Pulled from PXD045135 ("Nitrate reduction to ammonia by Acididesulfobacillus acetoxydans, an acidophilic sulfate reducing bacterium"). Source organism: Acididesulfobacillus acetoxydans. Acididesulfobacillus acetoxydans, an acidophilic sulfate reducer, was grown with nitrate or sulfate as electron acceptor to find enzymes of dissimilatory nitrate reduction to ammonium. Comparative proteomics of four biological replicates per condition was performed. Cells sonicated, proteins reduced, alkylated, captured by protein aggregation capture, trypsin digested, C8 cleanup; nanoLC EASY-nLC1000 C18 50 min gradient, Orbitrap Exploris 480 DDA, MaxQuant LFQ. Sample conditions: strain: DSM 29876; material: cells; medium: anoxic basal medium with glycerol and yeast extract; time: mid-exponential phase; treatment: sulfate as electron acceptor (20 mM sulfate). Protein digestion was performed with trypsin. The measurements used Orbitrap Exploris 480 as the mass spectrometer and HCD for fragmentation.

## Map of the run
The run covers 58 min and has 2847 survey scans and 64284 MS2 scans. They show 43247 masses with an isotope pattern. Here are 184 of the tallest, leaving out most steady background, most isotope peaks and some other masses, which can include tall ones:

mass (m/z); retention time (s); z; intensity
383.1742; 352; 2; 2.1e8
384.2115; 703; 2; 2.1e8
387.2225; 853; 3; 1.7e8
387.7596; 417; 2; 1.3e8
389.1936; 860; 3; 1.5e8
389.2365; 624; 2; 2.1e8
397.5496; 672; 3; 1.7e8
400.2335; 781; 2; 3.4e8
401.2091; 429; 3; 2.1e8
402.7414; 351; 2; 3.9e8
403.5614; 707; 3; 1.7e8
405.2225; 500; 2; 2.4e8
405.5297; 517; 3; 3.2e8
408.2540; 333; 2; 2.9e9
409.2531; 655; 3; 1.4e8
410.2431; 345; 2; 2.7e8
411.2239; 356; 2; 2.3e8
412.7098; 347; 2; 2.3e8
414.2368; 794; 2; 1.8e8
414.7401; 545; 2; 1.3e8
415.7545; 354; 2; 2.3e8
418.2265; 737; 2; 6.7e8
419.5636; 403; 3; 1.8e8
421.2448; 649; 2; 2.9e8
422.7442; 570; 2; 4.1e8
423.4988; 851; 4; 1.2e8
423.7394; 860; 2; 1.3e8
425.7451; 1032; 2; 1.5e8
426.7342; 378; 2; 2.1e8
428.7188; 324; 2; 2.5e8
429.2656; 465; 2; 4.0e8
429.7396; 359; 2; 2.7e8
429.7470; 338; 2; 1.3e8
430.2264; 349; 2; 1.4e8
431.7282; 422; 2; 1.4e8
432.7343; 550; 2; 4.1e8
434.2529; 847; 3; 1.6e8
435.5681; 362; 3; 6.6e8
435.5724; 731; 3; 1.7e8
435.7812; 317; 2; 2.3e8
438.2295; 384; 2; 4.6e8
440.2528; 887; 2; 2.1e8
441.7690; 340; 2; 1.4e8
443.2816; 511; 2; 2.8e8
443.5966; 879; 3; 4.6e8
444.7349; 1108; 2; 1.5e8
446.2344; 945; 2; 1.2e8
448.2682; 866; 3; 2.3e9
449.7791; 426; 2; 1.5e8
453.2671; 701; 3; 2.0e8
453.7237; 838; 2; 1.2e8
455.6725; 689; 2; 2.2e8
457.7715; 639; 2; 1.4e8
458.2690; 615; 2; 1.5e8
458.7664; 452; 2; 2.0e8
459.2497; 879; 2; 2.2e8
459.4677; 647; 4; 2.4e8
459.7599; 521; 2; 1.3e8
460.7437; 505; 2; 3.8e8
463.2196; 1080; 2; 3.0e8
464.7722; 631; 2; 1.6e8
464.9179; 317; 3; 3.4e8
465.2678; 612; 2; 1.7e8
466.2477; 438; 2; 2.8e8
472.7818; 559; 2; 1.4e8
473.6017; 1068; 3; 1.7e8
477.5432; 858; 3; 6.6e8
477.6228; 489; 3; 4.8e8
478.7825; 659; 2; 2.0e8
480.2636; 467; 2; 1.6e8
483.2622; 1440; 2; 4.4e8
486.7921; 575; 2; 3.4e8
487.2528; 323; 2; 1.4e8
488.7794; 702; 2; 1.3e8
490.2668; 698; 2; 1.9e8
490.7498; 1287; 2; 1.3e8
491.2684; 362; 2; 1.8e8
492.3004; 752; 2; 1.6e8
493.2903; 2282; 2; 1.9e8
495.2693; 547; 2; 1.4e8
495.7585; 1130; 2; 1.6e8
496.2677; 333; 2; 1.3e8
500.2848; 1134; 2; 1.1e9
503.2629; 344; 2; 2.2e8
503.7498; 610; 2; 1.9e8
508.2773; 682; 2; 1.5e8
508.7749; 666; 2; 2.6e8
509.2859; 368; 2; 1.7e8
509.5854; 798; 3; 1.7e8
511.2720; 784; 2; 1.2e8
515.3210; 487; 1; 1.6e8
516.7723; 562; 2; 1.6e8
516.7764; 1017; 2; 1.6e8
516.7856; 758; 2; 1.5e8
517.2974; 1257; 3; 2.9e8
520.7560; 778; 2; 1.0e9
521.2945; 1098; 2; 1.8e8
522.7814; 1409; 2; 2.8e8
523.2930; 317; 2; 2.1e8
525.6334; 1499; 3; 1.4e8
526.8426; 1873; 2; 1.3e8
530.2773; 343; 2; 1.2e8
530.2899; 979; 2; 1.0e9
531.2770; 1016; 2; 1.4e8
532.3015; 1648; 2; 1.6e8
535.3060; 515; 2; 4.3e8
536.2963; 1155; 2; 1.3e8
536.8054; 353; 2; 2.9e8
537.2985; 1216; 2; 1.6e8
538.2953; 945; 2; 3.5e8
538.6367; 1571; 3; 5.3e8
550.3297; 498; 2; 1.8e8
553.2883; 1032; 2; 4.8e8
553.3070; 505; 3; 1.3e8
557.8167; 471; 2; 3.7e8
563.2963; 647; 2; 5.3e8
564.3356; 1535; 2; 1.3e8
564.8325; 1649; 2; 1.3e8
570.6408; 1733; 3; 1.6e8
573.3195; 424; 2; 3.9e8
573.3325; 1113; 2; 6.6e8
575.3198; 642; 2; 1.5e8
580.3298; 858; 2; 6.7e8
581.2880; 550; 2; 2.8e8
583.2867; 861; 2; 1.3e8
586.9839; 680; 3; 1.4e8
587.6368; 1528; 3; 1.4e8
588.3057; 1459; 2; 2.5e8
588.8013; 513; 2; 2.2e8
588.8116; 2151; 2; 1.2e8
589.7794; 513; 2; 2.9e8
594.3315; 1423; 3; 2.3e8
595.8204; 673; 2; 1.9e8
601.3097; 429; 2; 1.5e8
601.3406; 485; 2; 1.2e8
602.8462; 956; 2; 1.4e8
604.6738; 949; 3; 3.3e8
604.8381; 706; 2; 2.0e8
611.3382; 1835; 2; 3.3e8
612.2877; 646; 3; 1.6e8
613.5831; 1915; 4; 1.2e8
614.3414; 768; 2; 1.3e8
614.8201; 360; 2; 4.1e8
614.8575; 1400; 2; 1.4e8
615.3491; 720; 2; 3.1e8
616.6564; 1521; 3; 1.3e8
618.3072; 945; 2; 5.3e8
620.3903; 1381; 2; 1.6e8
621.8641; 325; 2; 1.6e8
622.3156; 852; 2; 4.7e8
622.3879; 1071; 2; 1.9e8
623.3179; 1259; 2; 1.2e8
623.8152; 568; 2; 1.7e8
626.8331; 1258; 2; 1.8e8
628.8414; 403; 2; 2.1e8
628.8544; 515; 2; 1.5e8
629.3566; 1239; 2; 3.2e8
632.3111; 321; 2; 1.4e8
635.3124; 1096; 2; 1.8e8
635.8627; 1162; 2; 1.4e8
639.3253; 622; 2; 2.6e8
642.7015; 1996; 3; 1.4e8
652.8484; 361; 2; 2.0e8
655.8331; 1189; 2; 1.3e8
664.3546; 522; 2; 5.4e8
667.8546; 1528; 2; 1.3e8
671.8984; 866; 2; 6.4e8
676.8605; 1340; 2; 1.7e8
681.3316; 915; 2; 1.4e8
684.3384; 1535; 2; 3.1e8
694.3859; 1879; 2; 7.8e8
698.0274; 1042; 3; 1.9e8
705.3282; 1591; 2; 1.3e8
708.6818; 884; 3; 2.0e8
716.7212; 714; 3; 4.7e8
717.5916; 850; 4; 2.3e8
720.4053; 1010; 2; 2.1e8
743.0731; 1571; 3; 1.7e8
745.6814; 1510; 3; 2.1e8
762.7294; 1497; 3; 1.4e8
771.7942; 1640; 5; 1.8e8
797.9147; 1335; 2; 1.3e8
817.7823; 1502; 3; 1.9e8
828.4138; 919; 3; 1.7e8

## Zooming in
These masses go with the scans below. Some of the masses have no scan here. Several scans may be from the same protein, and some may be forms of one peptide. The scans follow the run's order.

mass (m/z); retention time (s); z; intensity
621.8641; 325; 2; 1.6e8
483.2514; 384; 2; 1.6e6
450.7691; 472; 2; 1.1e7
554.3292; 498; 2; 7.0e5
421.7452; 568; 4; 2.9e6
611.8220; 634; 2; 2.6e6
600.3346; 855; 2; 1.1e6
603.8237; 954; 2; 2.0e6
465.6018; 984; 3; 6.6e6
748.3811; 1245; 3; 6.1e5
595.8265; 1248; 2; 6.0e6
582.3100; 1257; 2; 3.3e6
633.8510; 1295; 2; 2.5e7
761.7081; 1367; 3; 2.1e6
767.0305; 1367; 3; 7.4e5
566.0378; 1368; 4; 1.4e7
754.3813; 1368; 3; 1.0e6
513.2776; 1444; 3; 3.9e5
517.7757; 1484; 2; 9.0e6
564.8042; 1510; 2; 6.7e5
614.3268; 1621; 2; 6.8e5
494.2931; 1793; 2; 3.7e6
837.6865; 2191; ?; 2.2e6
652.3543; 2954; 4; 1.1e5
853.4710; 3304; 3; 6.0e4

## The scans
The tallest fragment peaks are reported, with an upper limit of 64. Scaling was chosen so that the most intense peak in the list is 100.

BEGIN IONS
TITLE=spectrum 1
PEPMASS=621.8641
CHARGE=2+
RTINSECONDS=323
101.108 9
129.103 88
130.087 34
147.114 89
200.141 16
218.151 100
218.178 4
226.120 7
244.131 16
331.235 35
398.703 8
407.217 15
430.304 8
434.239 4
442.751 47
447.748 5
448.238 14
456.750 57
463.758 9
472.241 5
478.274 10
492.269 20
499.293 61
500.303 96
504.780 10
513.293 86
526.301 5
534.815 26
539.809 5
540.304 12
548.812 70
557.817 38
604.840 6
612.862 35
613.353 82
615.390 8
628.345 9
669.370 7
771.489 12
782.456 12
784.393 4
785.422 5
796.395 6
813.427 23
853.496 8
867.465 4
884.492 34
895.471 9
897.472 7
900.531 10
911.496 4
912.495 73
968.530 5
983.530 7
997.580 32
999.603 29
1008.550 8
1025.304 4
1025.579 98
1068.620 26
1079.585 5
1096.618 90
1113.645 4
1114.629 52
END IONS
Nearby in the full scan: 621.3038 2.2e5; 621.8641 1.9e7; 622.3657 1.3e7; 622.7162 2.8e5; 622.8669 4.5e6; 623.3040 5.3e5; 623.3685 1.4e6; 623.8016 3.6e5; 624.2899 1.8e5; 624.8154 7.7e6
Identified fragments: 147.114 y1 +K | 218.151 y2 +A | 331.235 y3 +L | 430.304 y4 +V | 615.390 y6 +GQ | 771.489 y7 +R | 900.531 y8 +E | 999.603 y9 +V | 500.303 y9^2 | 1114.629 y10 +D | 557.817 y10^2 | 244.131 b2 +KD | 472.241 b4 +VE | 628.345 b5 +R | 813.427 b7 +GQ | 407.217 b7^2 | 912.495 b8 +V | 456.750 b8^2 | 1025.579 b9 +L | 513.293 b9^2 | 1096.618 b10 +A | 548.812 b10^2 | 129.103 y1-18 | 130.087 y1-17 | 200.141 y2-18 | 226.120 b2-18 | 796.395 b7-17 | 398.703 b7-17^2 | 895.471 b8-17 | 447.748 b8-18^2 | 448.238 b8-17^2 | 1008.550 b9-17 | 504.780 b9-17^2 | 1079.585 b10-17 | 539.809 b10-18^2 | 540.304 b10-17^2 | 101.108 a1 | 997.580 a9 | 1068.620 a10 | 612.862 prec-18^2 | 613.353 prec-17^2
Sequence: KDVERGQVLAK
Probability: 0.99
From: Elongation factor Tu (tuf, A0A8S0W6T7)

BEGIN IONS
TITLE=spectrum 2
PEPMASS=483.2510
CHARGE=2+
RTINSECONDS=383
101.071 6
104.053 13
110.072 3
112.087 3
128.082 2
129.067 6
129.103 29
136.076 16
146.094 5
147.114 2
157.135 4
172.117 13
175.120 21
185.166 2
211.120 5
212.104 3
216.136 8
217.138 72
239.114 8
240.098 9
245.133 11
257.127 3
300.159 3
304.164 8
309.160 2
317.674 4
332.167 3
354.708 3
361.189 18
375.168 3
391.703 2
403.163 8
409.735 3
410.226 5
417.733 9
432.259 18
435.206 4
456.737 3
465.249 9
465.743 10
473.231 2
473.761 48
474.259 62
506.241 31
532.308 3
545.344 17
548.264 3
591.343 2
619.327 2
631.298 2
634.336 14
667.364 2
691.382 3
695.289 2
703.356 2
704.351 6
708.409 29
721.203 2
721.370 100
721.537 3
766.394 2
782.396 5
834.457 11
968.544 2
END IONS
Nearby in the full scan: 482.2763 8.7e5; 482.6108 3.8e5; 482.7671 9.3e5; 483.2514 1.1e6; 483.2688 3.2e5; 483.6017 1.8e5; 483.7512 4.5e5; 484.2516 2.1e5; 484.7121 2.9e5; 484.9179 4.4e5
Identified fragments: 175.120 y1 +R | 304.164 y2 +E | 435.206 y3 +M | 506.241 y4 +A | 634.336 y5 +K | 317.674 y5^2 | 721.370 y6 +S | 361.189 y6^2 | 834.457 y7 +I | 417.733 y7^2 | 245.133 b2 +MI | 332.167 b3 +S | 309.160 y5-17^2 | 703.356 y6-18 | 704.351 y6-17 | 217.138 a2 | 216.136 int(SK) | 104.053 imm(M) | 112.087 imm(R-17)
Sequence: MISKAMER
Probability: 0.99
From: Amidohydrolase (DEACI_0623, A0A8S0WMQ7)

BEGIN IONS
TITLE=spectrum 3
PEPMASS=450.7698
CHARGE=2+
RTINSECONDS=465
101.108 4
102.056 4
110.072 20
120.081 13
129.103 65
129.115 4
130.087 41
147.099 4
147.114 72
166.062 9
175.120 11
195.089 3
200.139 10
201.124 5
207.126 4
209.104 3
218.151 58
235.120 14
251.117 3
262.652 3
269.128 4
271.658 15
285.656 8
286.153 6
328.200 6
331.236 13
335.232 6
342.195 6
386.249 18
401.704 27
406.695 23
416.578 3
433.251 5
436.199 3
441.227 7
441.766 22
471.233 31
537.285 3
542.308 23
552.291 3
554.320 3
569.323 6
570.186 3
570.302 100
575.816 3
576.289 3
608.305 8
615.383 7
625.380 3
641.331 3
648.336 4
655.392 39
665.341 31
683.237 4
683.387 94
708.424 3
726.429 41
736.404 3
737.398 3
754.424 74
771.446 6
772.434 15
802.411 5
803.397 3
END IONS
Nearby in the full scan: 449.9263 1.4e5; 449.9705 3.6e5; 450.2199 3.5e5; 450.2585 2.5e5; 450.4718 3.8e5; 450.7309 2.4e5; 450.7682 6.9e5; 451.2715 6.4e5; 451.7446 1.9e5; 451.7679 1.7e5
Against scan 1, the neutral mass is about 342.19 Da lighter. Shared peaks include scan 1's y1, y2, y3 and y6. Moved by the same mass, divided by the ion's charge: that scan's b5 to 286.153 (b2 here), b7 to 471.233 (b4 here), b8 to 570.302 (b5 here), b8^2 to 285.656 (b5^2 here), b9 to 683.387 (b6 here).
Identified fragments: 147.114 y1 +K | 218.151 y2 +A | 331.236 y3 +L | 615.383 y6 +GQV | 386.249 y7^2 +R | 286.153 b2 +ER | 471.233 b4 +GQ | 570.302 b5 +V | 285.656 b5^2 | 683.387 b6 +L | 342.195 b6^2 | 754.424 b7 +A | 129.103 y1-18 | 130.087 y1-17 | 200.139 y2-18 | 201.124 y2-17 | 269.128 b2-17 | 552.291 b5-18 | 737.398 b7-17 | 102.056 a1 | 542.308 a5 | 655.392 a6 | 726.429 a7 | 441.766 prec-18^2 | 101.108 imm(K) | 129.115 imm(R)
Sequence: ERGQVLAK
Probability: 0.99
From: Elongation factor Tu (tuf, A0A8S0W6T7)

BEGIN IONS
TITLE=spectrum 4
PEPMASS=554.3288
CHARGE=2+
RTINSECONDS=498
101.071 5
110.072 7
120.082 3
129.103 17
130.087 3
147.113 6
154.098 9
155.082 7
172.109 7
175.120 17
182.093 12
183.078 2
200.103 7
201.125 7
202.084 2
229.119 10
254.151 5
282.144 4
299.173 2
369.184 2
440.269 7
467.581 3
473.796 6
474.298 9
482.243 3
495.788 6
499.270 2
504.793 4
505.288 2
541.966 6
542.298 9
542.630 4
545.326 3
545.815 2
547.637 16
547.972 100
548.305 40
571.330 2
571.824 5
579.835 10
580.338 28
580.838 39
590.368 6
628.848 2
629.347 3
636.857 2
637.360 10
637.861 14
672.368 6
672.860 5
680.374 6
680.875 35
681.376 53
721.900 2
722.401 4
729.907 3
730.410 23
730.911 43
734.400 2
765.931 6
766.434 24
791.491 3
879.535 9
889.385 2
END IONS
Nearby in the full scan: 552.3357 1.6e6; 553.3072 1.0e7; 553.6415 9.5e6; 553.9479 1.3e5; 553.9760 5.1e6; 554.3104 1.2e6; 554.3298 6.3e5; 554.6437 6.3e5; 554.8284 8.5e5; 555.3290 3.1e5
Identified fragments: 147.113 y1 +K | 879.535 y7 | 440.269 y7^2 | 504.793 y8^2 +E | 229.119 b2 +VE | 129.103 y1-18 | 130.087 y1-17 | 495.788 y8-18^2 | 201.125 a2 | 545.326 prec-18^2 | 545.815 prec-17^2 | 120.082 imm(F)
Sequence: VELKDKTFK
Probability: 0.90
From: Amidohydrolase (DEACI_0623, A0A8S0WMQ7)

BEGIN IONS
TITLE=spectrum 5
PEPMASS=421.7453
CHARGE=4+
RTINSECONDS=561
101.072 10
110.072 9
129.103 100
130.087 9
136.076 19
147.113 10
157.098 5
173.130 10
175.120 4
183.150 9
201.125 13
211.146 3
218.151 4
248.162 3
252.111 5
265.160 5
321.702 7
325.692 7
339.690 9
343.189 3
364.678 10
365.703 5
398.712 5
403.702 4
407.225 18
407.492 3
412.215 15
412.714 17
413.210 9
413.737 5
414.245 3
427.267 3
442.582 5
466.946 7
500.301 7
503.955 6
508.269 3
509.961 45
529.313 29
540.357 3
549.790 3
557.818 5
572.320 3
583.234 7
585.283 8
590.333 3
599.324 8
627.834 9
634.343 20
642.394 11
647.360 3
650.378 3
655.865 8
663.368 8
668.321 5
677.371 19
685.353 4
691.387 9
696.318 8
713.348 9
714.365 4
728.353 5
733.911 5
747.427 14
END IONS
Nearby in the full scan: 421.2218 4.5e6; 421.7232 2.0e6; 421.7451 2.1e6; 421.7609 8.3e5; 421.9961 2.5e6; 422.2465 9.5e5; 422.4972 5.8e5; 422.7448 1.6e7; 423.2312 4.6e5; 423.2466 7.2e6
Compared with scan 1, this peptide measures about 441.24 Da heavier. The peaks in common include that scan's y1, y2, y9^2 and y10^2. Shifted by that mass, divided by the ion's charge: that scan's b7^2 to 627.834 (b11^2 here), b8^2 to 677.371 (b12^2 here), b9^2 to 733.911 (b13^2 here).
Identified fragments: 147.113 y1 +K | 218.151 y2 +A | 500.301 y9^2 | 557.818 y10^2 +D | 466.946 y12^3 +RK | 509.961 y13^3 +E | 407.492 y14^4 +V | 157.098 b2 +GV | 343.189 b6^2 | 627.834 b11^2 | 677.371 b12^2 +V | 733.911 b13^2 +L | 130.087 y1-17 | 201.125 y2-17 | 129.103 a2 | 414.245 int(ERK) | 101.072 imm(Q)
Sequence: GVERKDVERGQVLAK
Probability: 0.99
From: Elongation factor Tu (tuf, A0A8S0W6T7)

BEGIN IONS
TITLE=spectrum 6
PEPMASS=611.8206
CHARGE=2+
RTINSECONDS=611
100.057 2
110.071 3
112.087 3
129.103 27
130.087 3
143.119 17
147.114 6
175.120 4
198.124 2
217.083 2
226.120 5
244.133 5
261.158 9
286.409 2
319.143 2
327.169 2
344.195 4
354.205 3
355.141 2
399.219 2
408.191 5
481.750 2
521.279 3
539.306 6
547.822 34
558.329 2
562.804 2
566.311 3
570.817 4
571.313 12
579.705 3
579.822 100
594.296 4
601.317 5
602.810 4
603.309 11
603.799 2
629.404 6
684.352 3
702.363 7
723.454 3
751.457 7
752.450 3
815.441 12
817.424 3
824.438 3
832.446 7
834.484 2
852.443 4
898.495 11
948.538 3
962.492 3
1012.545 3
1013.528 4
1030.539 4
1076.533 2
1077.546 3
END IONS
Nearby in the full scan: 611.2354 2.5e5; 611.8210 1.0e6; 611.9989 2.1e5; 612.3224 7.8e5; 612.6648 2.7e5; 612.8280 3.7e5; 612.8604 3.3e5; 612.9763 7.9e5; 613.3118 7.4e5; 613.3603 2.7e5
Identified fragments: 147.114 y1 +K | 261.158 y2 +N | 408.191 y3 +M[Oxidation] | 521.279 y4 +L | 601.317 b5 | 702.363 b6 +T | 815.441 b7 +L | 962.492 b8 +M[Oxidation] | 481.750 b8^2 | 1076.533 b9 +N | 129.103 y1-18 | 130.087 y1-17 | 244.133 y2-17 | 344.195 y3-64 | 558.329 y5-64 | 684.352 b6-18 | 399.219 b7-18^2 | 579.822 prec-64^2 | 602.810 prec-18^2 | 603.309 prec-17^2 | 112.087 imm(R-17) | 1077.546 b9 iso1
Sequence: RM[Oxidation]PSITLM[Oxidation]NK
Probability: 0.99
From: RNAP delta factor (DEACI_0385, A0A8S0W1R3)

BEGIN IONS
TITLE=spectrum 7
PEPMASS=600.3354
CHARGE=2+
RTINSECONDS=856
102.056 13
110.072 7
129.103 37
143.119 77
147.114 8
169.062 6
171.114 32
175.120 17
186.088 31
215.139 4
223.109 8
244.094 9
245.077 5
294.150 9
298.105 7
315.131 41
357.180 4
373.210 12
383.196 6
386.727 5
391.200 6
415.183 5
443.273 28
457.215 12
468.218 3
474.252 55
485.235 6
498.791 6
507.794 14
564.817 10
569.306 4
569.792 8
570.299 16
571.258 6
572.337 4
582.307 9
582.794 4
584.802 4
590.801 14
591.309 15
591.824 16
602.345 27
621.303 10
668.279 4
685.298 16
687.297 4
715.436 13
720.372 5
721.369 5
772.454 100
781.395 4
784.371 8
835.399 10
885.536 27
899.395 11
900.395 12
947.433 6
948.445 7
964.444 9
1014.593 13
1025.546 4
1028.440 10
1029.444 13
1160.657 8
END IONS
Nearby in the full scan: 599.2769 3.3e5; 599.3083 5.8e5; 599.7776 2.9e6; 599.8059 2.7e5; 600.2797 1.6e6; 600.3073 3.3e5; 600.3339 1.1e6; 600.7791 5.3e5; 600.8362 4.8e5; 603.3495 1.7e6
Identified fragments: 175.120 y1 +R | 474.252 y4 +PMA | 602.345 y5 +K | 715.436 y6 +L | 772.454 y7 +G | 386.727 y7^2 | 885.536 y8 +L | 443.273 y8^2 | 507.794 y9^2 +E | 564.817 y10^2 +N | 186.088 b2 +AN | 315.131 b3 +E | 485.235 b5 +LG | 1025.546 b10 | 498.791 y9-18^2 | 169.062 b2-17 | 298.105 b3-17 | 591.824 prec-17^2 | 143.119 int(LG-28) | 171.114 int(LG) | 244.094 int(NE) | 357.180 int(NEL) | 102.056 imm(E)
Sequence: ANELGLKPMAR
Probability: 0.99
From: Acetyl-CoA acetyltransferase (DEACI_1601, A0A8S0X4V4)

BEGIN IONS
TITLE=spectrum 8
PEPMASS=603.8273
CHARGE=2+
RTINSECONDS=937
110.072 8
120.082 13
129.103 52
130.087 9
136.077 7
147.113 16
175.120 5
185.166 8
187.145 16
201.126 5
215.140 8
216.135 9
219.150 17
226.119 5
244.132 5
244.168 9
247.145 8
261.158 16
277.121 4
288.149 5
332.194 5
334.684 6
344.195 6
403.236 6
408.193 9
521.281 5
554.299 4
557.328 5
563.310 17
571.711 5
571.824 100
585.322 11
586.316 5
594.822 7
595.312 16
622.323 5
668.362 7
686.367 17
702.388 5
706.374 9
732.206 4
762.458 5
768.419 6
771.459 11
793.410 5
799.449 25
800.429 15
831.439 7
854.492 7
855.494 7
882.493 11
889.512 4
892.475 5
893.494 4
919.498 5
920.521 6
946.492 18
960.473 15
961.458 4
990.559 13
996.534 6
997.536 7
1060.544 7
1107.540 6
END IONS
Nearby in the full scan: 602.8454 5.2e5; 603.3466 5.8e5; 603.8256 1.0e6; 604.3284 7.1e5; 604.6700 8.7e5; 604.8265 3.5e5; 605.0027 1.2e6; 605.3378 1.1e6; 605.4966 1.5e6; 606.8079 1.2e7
Against scan 6, this peptide measures about 15.99 Da lighter. The peaks in common include scan 6's y1, y2, y3 and y4. Moved by the same mass: scan 6's b5 to 585.322, b6 to 686.367, b7 to 799.449, b8 to 946.492, b9 to 1060.544.
Identified fragments: 147.113 y1 +K | 261.158 y2 +N | 408.193 y3 +M[Oxidation] | 521.281 y4 +L | 622.323 y5 +T | 919.498 y8 +PSI | 288.149 b2 +RM | 585.322 b5 +PSI | 686.367 b6 +T | 799.449 b7 +L | 946.492 b8 +M[Oxidation] | 1060.544 b9 +N | 129.103 y1-18 | 130.087 y1-17 | 244.132 y2-17 | 344.195 y3-64 | 855.494 y8-64 | 668.362 b6-18 | 334.684 b6-18^2 | 882.493 b8-64 | 996.534 b9-64 | 557.328 a5 | 771.459 a7 | 571.824 prec-64^2 | 594.822 prec-18^2 | 595.312 prec-17^2 | 997.536 b9-64 iso1
Sequence: RMPSITLM[Oxidation]NK
Probability: 0.99
From: RNAP delta factor (DEACI_0385, A0A8S0W1R3)
Probable co-eluting peptide: VFEEEGIAQGK (2+), giving 247.145 b2 | 332.194 y3 | 403.236 y4 | 960.473 y9 | 1107.540 y10

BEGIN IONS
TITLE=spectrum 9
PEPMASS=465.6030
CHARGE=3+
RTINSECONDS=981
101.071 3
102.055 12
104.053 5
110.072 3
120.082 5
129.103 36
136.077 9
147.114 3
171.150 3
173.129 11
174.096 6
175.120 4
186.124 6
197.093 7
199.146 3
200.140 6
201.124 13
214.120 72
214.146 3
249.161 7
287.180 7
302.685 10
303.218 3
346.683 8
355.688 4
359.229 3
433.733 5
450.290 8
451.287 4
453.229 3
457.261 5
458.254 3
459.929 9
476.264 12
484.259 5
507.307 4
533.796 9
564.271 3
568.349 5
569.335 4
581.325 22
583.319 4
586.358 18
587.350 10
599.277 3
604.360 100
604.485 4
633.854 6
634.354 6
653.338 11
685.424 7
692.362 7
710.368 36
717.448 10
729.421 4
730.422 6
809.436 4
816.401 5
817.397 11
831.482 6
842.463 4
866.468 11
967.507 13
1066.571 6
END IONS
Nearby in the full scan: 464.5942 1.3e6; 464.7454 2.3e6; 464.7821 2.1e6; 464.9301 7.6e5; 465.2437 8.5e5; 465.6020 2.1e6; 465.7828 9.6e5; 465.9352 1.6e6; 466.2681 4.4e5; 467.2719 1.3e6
Identified fragments: 147.114 y1 +K | 303.218 y2 +R | 450.290 y3 +F | 581.325 y4 +M | 710.368 y5 +E | 355.688 y5^2 | 809.436 y6 +V | 866.468 y7 +G | 433.733 y7^2 | 967.507 y8 +T | 484.259 y8^2 | 1066.571 y9 +V | 533.796 y9^2 | 583.319 y10^2 +V | 633.854 y11^2 +T | 586.358 b6 | 685.424 b7 +V | 129.103 y1-18 | 692.362 y5-18 | 346.683 y5-18^2 | 568.349 b6-18 | 569.335 b6-17 | 459.929 prec-17^3 | 102.055 imm(E) | 104.053 imm(M) | 120.082 imm(F) | 634.354 y11^2 iso1
Sequence: KTVVTGVEMFRK
Probability: 0.99
From: Elongation factor Tu (tuf, A0A8S0W6T7)
Probable co-eluting peptide: VNIPGFRK (2+), giving 214.120 b2 | 507.307 y4 | 604.360 y5 | 717.448 y6 | 831.482 y7

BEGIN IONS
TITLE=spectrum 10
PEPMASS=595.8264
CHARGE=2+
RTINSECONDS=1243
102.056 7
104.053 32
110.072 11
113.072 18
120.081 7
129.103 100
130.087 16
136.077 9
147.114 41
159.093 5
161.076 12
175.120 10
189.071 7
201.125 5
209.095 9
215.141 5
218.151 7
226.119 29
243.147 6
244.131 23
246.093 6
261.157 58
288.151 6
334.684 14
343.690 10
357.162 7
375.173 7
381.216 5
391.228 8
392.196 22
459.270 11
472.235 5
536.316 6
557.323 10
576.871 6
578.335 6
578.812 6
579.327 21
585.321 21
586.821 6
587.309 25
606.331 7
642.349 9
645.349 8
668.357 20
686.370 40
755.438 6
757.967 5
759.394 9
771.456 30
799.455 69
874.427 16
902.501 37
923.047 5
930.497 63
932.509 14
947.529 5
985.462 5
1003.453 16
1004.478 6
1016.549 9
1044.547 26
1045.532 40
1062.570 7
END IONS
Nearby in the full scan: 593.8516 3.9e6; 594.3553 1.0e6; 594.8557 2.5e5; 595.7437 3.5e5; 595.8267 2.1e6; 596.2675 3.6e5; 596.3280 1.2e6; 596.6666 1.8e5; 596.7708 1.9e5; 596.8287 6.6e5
Compared with scan 8, this peptide measures about 16.00 Da lighter. The peaks in common include that scan's b2, b5, b6, b7, y1 and y2. Moved by the same mass: that scan's b8 to 930.497, b9 to 1044.547, y3 to 392.196, y5 to 606.331.
Identified fragments: 147.114 y1 +K | 261.157 y2 +N | 392.196 y3 +M | 606.331 y5 +TL | 288.151 b2 +RM | 472.235 b4 +PS | 585.321 b5 +I | 686.370 b6 +T | 343.690 b6^2 | 799.455 b7 +L | 930.497 b8 +M | 1044.547 b9 +N | 129.103 y1-18 | 130.087 y1-17 | 243.147 y2-18 | 244.131 y2-17 | 375.173 y3-17 | 668.357 b6-18 | 334.684 b6-18^2 | 391.228 b7-18^2 | 557.323 a5 | 771.456 a7 | 902.501 a8 | 1016.549 a9 | 586.821 prec-18^2 | 587.309 prec-17^2 | 201.125 int(SI) | 215.141 int(IT) | 246.093 int(MN) | 459.270 int(ITLM) | 104.053 imm(M)
Sequence: RMPSITLMNK
Probability: 0.99
From: RNAP delta factor (DEACI_0385, A0A8S0W1R3)

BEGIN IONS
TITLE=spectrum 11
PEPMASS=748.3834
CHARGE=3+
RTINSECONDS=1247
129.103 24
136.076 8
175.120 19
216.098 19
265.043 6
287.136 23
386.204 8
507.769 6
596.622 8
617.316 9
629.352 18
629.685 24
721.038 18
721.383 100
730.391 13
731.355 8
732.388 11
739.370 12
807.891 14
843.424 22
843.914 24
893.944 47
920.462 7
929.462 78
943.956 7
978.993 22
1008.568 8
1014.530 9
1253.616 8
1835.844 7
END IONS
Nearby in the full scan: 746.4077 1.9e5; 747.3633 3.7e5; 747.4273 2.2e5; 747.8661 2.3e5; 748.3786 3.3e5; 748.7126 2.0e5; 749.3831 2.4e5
Identified fragments: 175.120 y1 +R | 1014.530 y8 | 507.769 y8^2 | 807.891 y13^2 | 843.424 y14^2 +A | 893.944 y15^2 +T | 929.462 y16^2 +A | 978.993 y17^2 +V | 216.098 b3 +TGG | 287.136 b4 +A | 386.204 b5 +V | 920.462 y16-18^2
Sequence: TGGAVATAFDQID[Dehydrated]KAPEERER
Probability: 0.20
Alternatives: TGGAVATAFD[Dehydrated]QIDKAPEERER - 0.15
Too few site-determining ions to place the modification firmly.
From: Elongation factor Tu (tuf, A0A8S0W6T7), if the peptide is right

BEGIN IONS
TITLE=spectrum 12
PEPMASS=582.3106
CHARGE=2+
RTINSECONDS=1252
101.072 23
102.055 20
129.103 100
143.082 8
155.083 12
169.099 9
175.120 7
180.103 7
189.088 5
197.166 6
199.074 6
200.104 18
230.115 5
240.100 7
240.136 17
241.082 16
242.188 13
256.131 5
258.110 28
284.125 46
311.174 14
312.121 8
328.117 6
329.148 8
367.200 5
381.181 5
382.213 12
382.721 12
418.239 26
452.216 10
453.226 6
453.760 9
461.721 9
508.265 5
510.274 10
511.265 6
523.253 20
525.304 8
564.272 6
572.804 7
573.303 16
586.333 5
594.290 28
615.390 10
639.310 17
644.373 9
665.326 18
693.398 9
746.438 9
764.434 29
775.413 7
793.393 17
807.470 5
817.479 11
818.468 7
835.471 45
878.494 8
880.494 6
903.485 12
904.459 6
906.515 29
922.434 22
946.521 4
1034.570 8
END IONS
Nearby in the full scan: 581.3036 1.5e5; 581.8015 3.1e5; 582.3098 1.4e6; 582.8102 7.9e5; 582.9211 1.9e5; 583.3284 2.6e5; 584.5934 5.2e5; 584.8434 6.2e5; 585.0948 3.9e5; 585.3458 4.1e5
Identified fragments: none made
Sequence: no peptide assigned

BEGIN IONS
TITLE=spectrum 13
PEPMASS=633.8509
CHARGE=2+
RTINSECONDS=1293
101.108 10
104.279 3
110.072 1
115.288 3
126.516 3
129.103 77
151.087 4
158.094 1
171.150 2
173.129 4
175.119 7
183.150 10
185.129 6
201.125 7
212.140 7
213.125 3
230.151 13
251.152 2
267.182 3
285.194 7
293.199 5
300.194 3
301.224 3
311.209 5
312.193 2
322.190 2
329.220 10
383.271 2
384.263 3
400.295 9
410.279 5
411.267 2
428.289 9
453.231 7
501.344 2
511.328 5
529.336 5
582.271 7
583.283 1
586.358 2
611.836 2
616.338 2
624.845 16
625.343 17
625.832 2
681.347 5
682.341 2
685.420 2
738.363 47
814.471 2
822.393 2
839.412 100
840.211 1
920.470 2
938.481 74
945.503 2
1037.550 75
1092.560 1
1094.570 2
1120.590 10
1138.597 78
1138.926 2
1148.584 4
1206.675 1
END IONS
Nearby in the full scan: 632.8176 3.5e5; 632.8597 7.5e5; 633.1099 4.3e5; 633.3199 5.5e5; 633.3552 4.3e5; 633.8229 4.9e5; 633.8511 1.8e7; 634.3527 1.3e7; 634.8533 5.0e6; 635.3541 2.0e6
Relative to scan 9, the neutral mass is about 128.10 Da lighter. The peaks in common include scan 9's b6. Moved by the same mass: that scan's y2 to 175.119 (y1 here), y3 to 322.190 (y2 here), y4 to 453.231 (y3 here), y5 to 582.271 (y4 here), y6 to 681.347 (y5 here).
Identified fragments: 175.119 y1 +R | 322.190 y2 +F | 453.231 y3 +M | 582.271 y4 +E | 681.347 y5 +V | 738.363 y6 +G | 839.412 y7 +T | 938.481 y8 +V | 1037.550 y9 +V | 1138.597 y10 +T | 230.151 b2 +KT | 329.220 b3 +V | 428.289 b4 +V | 529.336 b5 +T | 586.358 b6 +G | 814.471 b8 +VE | 945.503 b9 +M | 158.094 y1-17 | 822.393 y7-17 | 920.470 y8-18 | 1120.590 y10-18 | 212.140 b2-18 | 213.125 b2-17 | 311.209 b3-18 | 312.193 b3-17 | 410.279 b4-18 | 511.328 b5-18 | 101.108 a1 | 301.224 a3 | 400.295 a4 | 501.344 a5 | 624.845 prec-18^2 | 625.343 prec-17^2 | 173.129 int(TV-28) | 201.125 int(TV) | 300.194 int(TVV)
Sequence: KTVVTGVEMFR
Probability: 0.99
From: Elongation factor Tu (tuf, A0A8S0W6T7)

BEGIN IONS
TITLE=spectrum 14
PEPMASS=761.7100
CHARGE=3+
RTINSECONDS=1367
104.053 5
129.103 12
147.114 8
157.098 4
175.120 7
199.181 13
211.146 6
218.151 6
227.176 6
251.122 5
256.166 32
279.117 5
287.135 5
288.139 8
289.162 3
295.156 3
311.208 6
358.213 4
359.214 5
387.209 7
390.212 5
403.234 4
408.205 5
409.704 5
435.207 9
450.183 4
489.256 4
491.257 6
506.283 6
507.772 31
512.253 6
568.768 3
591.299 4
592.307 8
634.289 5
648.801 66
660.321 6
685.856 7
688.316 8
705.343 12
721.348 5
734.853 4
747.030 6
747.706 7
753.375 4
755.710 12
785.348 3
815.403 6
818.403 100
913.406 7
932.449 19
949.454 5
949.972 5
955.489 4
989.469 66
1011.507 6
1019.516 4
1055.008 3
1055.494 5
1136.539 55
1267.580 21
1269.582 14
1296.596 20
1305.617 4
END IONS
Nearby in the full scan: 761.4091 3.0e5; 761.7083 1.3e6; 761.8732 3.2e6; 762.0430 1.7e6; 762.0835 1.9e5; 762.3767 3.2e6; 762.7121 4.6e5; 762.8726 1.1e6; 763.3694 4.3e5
Identified fragments: 175.120 y1 +R | 295.156 y4^2 +ERE | 815.403 y6 +PE | 408.205 y6^2 | 507.772 y8^2 +KA | 685.856 y11^2 +QID | 949.454 y16^2 | 287.135 b4 | 913.406 b10 | 1269.582 b13 +QID | 734.853 b15^2 +KA | 1055.008 b20^2 | 435.207 y7-17^2 | 1136.539 b12-18 | 755.710 prec-18^3
Sequence: TGGAVATAFDQIDKAPEERER and a sodium ion in place of a proton (+21.982 Da), position not fixed by the fragments
Probability: 0.40
From: Elongation factor Tu (tuf, A0A8S0W6T7), if the peptide is right

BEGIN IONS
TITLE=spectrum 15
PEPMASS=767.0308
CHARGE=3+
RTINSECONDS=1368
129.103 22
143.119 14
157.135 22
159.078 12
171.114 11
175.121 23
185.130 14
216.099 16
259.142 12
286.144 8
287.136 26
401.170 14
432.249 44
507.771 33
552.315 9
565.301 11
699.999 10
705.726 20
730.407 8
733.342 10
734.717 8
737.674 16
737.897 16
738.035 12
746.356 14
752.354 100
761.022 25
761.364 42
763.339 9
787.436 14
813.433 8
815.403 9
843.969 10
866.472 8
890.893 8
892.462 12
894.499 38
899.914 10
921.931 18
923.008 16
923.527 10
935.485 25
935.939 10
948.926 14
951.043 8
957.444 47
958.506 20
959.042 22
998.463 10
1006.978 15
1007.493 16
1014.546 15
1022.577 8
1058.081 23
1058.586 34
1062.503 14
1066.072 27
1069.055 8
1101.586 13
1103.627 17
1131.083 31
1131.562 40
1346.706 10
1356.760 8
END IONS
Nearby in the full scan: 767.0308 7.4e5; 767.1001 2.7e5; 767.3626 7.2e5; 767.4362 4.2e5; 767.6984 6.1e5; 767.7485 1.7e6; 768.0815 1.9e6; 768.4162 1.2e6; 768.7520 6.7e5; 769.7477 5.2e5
Identified fragments: 175.121 y1 +R | 815.403 y6 | 1014.546 y8 +KA | 507.771 y8^2 | 921.931 y15^2 | 957.444 y16^2 +A | 1006.978 y17^2 +V | 159.078 b2 +TG | 216.099 b3 +G | 287.136 b4 +A | 998.463 b19^2 | 948.926 y16-17^2 | 1062.503 y19-17^2 | 259.142 a4 | 761.022 prec-18^3 | 761.364 prec-17^3
Sequence: TGGAVATAFDQIDKAPEERER plus a calcium ion in place of two protons (+37.947 Da), site not determined
Probability: 0.40
From: Elongation factor Tu (tuf, A0A8S0W6T7), if the peptide is right

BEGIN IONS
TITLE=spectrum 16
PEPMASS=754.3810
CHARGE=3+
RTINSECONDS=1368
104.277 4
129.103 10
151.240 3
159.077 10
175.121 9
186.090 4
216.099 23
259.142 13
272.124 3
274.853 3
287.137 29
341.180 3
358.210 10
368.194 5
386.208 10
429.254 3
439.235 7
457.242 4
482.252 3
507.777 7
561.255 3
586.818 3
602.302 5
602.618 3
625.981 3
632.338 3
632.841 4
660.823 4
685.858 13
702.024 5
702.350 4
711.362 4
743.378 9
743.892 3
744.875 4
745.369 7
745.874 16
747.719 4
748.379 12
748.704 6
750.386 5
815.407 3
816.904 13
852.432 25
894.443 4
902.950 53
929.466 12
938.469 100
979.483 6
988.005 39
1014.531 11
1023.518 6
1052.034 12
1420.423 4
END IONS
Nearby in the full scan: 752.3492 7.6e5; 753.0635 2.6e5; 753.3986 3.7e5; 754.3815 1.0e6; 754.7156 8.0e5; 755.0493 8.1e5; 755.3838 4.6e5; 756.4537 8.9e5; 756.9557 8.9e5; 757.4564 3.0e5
Identified fragments: 175.121 y1 +R | 815.407 y6 | 1014.531 y8 +KA | 507.777 y8^2 | 685.858 y11^2 +QID | 743.378 y12^2 +D | 816.904 y13^2 +F | 852.432 y14^2 +A | 902.950 y15^2 +T | 938.469 y16^2 +A | 988.005 y17^2 +V | 1023.518 y18^2 +A | 1052.034 y19^2 +G | 159.077 b2 +TG | 216.099 b3 +G | 287.137 b4 +A | 386.208 b5 +V | 457.242 b6 +A | 979.483 b19^2 | 894.443 y15-17^2 | 929.466 y16-18^2 | 368.194 b5-18 | 439.235 b6-18 | 259.142 a4 | 358.210 a5 | 748.379 prec-18^3 | 748.704 prec-17^3 | 186.090 int(GGA)
Sequence: TGGAVATAFDQIDKAPEERER
Probability: 0.99
From: Elongation factor Tu (tuf, A0A8S0W6T7)

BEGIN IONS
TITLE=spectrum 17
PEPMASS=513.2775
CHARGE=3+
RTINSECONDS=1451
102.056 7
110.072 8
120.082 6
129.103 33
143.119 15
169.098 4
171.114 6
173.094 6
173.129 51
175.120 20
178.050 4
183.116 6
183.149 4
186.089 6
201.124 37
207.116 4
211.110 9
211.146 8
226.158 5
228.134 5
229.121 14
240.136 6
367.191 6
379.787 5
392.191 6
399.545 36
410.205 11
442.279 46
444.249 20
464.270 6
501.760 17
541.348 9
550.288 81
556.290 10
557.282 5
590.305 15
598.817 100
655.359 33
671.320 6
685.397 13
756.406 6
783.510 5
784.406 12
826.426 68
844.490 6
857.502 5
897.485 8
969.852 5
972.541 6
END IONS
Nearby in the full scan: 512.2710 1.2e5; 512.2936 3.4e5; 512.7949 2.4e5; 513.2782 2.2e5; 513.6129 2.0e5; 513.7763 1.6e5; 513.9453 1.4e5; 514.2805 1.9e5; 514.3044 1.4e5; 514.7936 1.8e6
Identified fragments: 175.120 y1 +R | 444.249 y6^2 | 501.760 y7^2 +D | 550.288 y8^2 +P | 598.817 y9^2 +P | 399.545 y9^3 | 655.359 y10^2 +L | 229.121 b2 +EV | 590.305 y9-17^2 | 211.110 b2-18 | 102.056 a1 | 201.124 a2 | 183.149 int(LP-28) | 211.146 int(LP)
Sequence: EVLPPDELQWRR
Probability: 0.99
From: Hydantoinase/oxoprolinase (DEACI_2604, A0A8S0VXI1)

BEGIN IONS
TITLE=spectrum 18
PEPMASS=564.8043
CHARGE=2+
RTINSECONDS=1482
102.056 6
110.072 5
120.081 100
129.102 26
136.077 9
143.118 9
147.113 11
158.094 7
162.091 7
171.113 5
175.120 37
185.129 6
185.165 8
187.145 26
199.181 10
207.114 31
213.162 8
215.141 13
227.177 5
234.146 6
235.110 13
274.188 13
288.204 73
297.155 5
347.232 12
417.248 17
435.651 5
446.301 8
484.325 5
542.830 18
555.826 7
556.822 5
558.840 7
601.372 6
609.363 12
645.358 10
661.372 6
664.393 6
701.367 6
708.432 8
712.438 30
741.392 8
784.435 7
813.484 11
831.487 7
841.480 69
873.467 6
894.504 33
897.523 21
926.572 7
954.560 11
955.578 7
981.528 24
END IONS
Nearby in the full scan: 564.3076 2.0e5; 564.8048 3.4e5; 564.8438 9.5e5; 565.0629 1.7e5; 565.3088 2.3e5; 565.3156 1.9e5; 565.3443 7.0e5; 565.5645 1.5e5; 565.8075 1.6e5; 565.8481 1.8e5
Identified fragments: 147.113 y1 +K | 234.146 y2 +S | 347.232 y3 +L | 446.301 y4 +V | 609.363 y5 +Y | 708.432 y6 +V | 894.504 y8 +GE | 981.528 y9 +S | 235.110 b2 +FS | 129.102 y1-18 | 207.114 a2 | 102.056 imm(E) | 120.081 imm(F) | 136.077 imm(Y)
Sequence: FSGEVYVLSK
Probability: 0.99
From: Elongation factor Tu (tuf, A0A8S0W6T7)
Probable co-eluting peptide: TLLRLDEIR (2+), giving 175.120 y1 | 215.141 b2 | 288.204 y2 | 417.248 y3 | 484.325 b4 | 645.358 y5 | 712.438 b6 | 841.480 b7 | 954.560 b8

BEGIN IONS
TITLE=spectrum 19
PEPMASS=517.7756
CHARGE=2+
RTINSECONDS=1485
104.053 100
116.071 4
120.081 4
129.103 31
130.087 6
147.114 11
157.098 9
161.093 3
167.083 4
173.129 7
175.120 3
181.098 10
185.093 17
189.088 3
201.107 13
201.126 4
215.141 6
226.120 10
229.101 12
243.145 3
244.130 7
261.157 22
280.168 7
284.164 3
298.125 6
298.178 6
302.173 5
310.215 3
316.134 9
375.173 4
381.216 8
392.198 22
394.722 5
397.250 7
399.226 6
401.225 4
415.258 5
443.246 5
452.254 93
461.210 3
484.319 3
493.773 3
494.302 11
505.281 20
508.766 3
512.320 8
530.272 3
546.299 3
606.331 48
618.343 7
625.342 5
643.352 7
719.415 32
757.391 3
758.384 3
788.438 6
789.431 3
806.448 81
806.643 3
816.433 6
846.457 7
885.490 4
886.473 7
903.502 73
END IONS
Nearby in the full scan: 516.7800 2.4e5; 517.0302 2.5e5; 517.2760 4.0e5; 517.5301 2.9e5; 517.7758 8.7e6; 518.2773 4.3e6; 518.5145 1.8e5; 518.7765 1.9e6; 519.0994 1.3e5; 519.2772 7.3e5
Against scan 10, this peptide measures about 156.10 Da lighter. The peaks in common include that scan's y1, y2, y3 and y5. Moved by the same mass: that scan's b4 to 316.134 (b3 here), b6 to 530.272 (b5 here), b7 to 643.352 (b6 here).
Identified fragments: 147.114 y1 +K | 261.157 y2 +N | 392.198 y3 +M | 505.281 y4 +L | 606.331 y5 +T | 719.415 y6 +I | 806.448 y7 +S | 903.502 y8 +P | 452.254 y8^2 | 229.101 b2 +MP | 316.134 b3 +S | 530.272 b5 +IT | 643.352 b6 +L | 129.103 y1-18 | 130.087 y1-17 | 243.145 y2-18 | 244.130 y2-17 | 375.173 y3-17 | 788.438 y7-18 | 394.722 y7-18^2 | 885.490 y8-18 | 886.473 y8-17 | 443.246 y8-18^2 | 298.125 b3-18 | 625.342 b6-18 | 201.107 a2 | 508.766 prec-18^2 | 157.098 int(PS-28) | 167.083 int(PS-18) | 173.129 int(SI-28) | 185.093 int(PS) | 201.126 int(SI) | 215.141 int(IT) | 280.168 int(PSI-18) | 284.164 int(SIT-18) | 298.178 int(PSI) | 302.173 int(SIT) | 399.226 int(PSIT) | 415.258 int(SITL) | 104.053 imm(M)
Sequence: MPSITLMNK
Probability: 0.99
From: RNAP delta factor (DEACI_0385, A0A8S0W1R3)

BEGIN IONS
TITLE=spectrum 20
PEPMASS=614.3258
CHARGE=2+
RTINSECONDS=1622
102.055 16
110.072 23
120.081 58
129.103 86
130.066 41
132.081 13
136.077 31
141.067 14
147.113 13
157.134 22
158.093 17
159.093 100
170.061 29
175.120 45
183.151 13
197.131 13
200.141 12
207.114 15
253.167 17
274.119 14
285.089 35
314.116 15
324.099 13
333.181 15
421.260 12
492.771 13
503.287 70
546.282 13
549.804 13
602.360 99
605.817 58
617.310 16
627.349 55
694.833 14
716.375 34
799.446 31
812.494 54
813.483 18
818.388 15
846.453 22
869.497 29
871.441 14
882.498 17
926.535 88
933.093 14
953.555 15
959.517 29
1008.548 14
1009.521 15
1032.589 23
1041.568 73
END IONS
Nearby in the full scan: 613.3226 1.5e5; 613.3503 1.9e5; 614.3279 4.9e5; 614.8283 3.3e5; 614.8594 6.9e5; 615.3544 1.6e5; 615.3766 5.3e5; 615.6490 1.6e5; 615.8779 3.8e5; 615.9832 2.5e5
Identified fragments: 147.113 y1 +K | 333.181 y3 +GE | 503.287 y5 +GL | 602.360 y6 +V | 812.494 y8 +PI | 926.535 y10 +GG | 1041.568 y11 +D | 129.103 y1-18 | 274.119 a2 | 605.817 prec-17^2 | 102.055 imm(E) | 159.093 imm(W)
Sequence: WDGGPIVGLGEK
Probability: 0.99
From: Alpha-glucosidase 2 (DEACI_0580, A0A8S0W849)

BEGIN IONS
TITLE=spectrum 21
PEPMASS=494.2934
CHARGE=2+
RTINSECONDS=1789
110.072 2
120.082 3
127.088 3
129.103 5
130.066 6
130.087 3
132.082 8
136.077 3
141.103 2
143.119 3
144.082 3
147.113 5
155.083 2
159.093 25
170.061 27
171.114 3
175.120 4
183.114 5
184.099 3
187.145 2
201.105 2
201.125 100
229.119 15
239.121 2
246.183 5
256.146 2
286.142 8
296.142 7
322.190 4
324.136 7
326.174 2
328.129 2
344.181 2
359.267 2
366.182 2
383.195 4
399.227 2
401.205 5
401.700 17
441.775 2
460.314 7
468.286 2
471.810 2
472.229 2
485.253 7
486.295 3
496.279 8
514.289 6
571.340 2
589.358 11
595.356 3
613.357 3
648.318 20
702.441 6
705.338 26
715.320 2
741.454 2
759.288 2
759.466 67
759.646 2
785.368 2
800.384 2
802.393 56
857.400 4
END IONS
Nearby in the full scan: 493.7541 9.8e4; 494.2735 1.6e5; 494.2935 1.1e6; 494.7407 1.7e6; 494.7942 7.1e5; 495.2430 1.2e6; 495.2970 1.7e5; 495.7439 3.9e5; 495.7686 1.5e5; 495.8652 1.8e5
Identified fragments: 147.113 y1 +K | 246.183 y2 +V | 359.267 y3 +L | 460.314 y4 +T | 589.358 y5 +E | 702.441 y6 +L | 759.466 y7 +G | 229.119 b2 +DL | 286.142 b3 +G | 399.227 b4 +L | 129.103 y1-18 | 130.087 y1-17 | 741.454 y7-18 | 201.125 a2 | 143.119 int(LG-28) | 171.114 int(LG) | 326.174 int(LET-18) | 344.181 int(LET) | 401.205 int(GLET)
Sequence: DLGLETLVK
Probability: 0.99
From: Amidohydrolase (DEACI_0623, A0A8S0WMQ7)
Probable co-eluting peptide: WPGYYFR (2+), giving 175.120 y1 | 322.190 y2 | 485.253 y3 | 648.318 y4 | 705.338 y5 | 802.393 y6

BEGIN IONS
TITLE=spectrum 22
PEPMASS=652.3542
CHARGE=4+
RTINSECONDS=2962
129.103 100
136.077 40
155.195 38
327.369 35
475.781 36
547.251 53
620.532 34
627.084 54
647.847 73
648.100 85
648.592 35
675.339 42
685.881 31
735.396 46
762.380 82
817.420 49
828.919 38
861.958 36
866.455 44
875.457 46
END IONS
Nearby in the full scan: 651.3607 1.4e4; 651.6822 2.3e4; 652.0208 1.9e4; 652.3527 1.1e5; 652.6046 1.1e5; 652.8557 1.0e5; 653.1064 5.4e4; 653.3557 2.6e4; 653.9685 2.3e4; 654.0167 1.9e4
Identified fragments: 547.251 y5 | 675.339 y6 +K | 762.380 y7 +S | 875.457 y8 +L | 828.919 y15^2 | 627.084 y23^4 | 475.781 b9^2 | 735.396 b14^2 | 866.455 b16^2 +YV | 647.847 prec-18^4 | 648.100 prec-17^4 | 136.077 imm(Y)
Sequence: TGSIKPHTKFSGEVYVLSKEEGGR
Probability: 0.90
From: Elongation factor Tu (tuf, A0A8S0W6T7)

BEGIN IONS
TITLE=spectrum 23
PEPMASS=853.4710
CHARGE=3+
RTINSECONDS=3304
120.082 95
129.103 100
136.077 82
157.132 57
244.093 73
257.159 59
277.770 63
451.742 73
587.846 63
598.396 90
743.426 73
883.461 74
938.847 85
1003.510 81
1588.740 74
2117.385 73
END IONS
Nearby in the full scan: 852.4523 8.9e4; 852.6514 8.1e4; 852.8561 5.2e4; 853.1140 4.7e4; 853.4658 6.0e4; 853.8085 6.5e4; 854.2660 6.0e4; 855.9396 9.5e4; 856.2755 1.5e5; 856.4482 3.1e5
Identified fragments: none made
Sequence: no reliable match

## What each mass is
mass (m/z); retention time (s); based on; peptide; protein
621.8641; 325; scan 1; KDVERGQVLAK; tuf
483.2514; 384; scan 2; MISKAMER; Amidohydrolase (A0A8S0WMQ7)
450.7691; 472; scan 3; ERGQVLAK; tuf
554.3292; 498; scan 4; VELKDKTFK; Amidohydrolase (A0A8S0WMQ7)
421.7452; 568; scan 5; GVERKDVERGQVLAK; tuf
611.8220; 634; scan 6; RM[Oxidation]PSITLM[Oxidation]NK; RNAP delta factor (A0A8S0W1R3)
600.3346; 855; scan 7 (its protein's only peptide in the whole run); ANELGLKPMAR; Acetyl-CoA acetyltransferase (A0A8S0X4V4) (rests on one peptide)
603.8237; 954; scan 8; RMPSITLM[Oxidation]NK; RNAP delta factor (A0A8S0W1R3)
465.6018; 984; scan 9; KTVVTGVEMFRK; tuf
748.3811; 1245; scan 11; TGGAVATAFDQID[Dehydrated]KAPEERER (only a guess); tuf, if the peptide is right
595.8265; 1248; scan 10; RMPSITLMNK; RNAP delta factor (A0A8S0W1R3)
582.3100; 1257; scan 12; unknown; -
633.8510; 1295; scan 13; KTVVTGVEMFR; tuf
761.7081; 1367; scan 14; TGGAVATAFDQIDKAPEERER + a sodium ion in place of a proton (+21.982 Da) (site open) (only a guess); tuf, if the peptide is right
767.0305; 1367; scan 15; TGGAVATAFDQIDKAPEERER, carrying a calcium ion in place of two protons (+37.947 Da) at an undetermined site (only a guess); tuf, if the peptide is right
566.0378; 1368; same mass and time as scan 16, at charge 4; TGGAVATAFDQIDKAPEERER; tuf
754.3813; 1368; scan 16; TGGAVATAFDQIDKAPEERER; tuf
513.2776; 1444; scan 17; EVLPPDELQWRR; Hydantoinase/oxoprolinase (A0A8S0VXI1)
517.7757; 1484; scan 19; MPSITLMNK; RNAP delta factor (A0A8S0W1R3)
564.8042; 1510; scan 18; FSGEVYVLSK; tuf
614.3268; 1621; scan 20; WDGGPIVGLGEK; Alpha-glucosidase 2 (A0A8S0W849)
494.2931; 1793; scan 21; DLGLETLVK; Amidohydrolase (A0A8S0WMQ7)
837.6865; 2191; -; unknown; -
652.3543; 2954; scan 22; TGSIKPHTKFSGEVYVLSKEEGGR; tuf
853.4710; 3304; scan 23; unknown; -

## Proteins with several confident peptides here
- Scans 1, 3, 5, 9, 13, 16, 18 and 22: 8 peptides of Elongation factor Tu (tuf, A0A8S0W6T7). These scans cover residues 39-59, 259-270 and 287-325 of its 400 residues. Scans 11, 14 and 15 may belong here too.
- Scans 2, 4 and 21: 3 peptides of Amidohydrolase (DEACI_0623, A0A8S0WMQ7). These scans cover residues 1-8, 210-218 and 284-292 of its 399 residues.
- Scans 6, 8, 10 and 19: 2 peptides of RNAP delta factor (DEACI_0385, A0A8S0W1R3). These scans cover residues 83-92 of its 160 residues.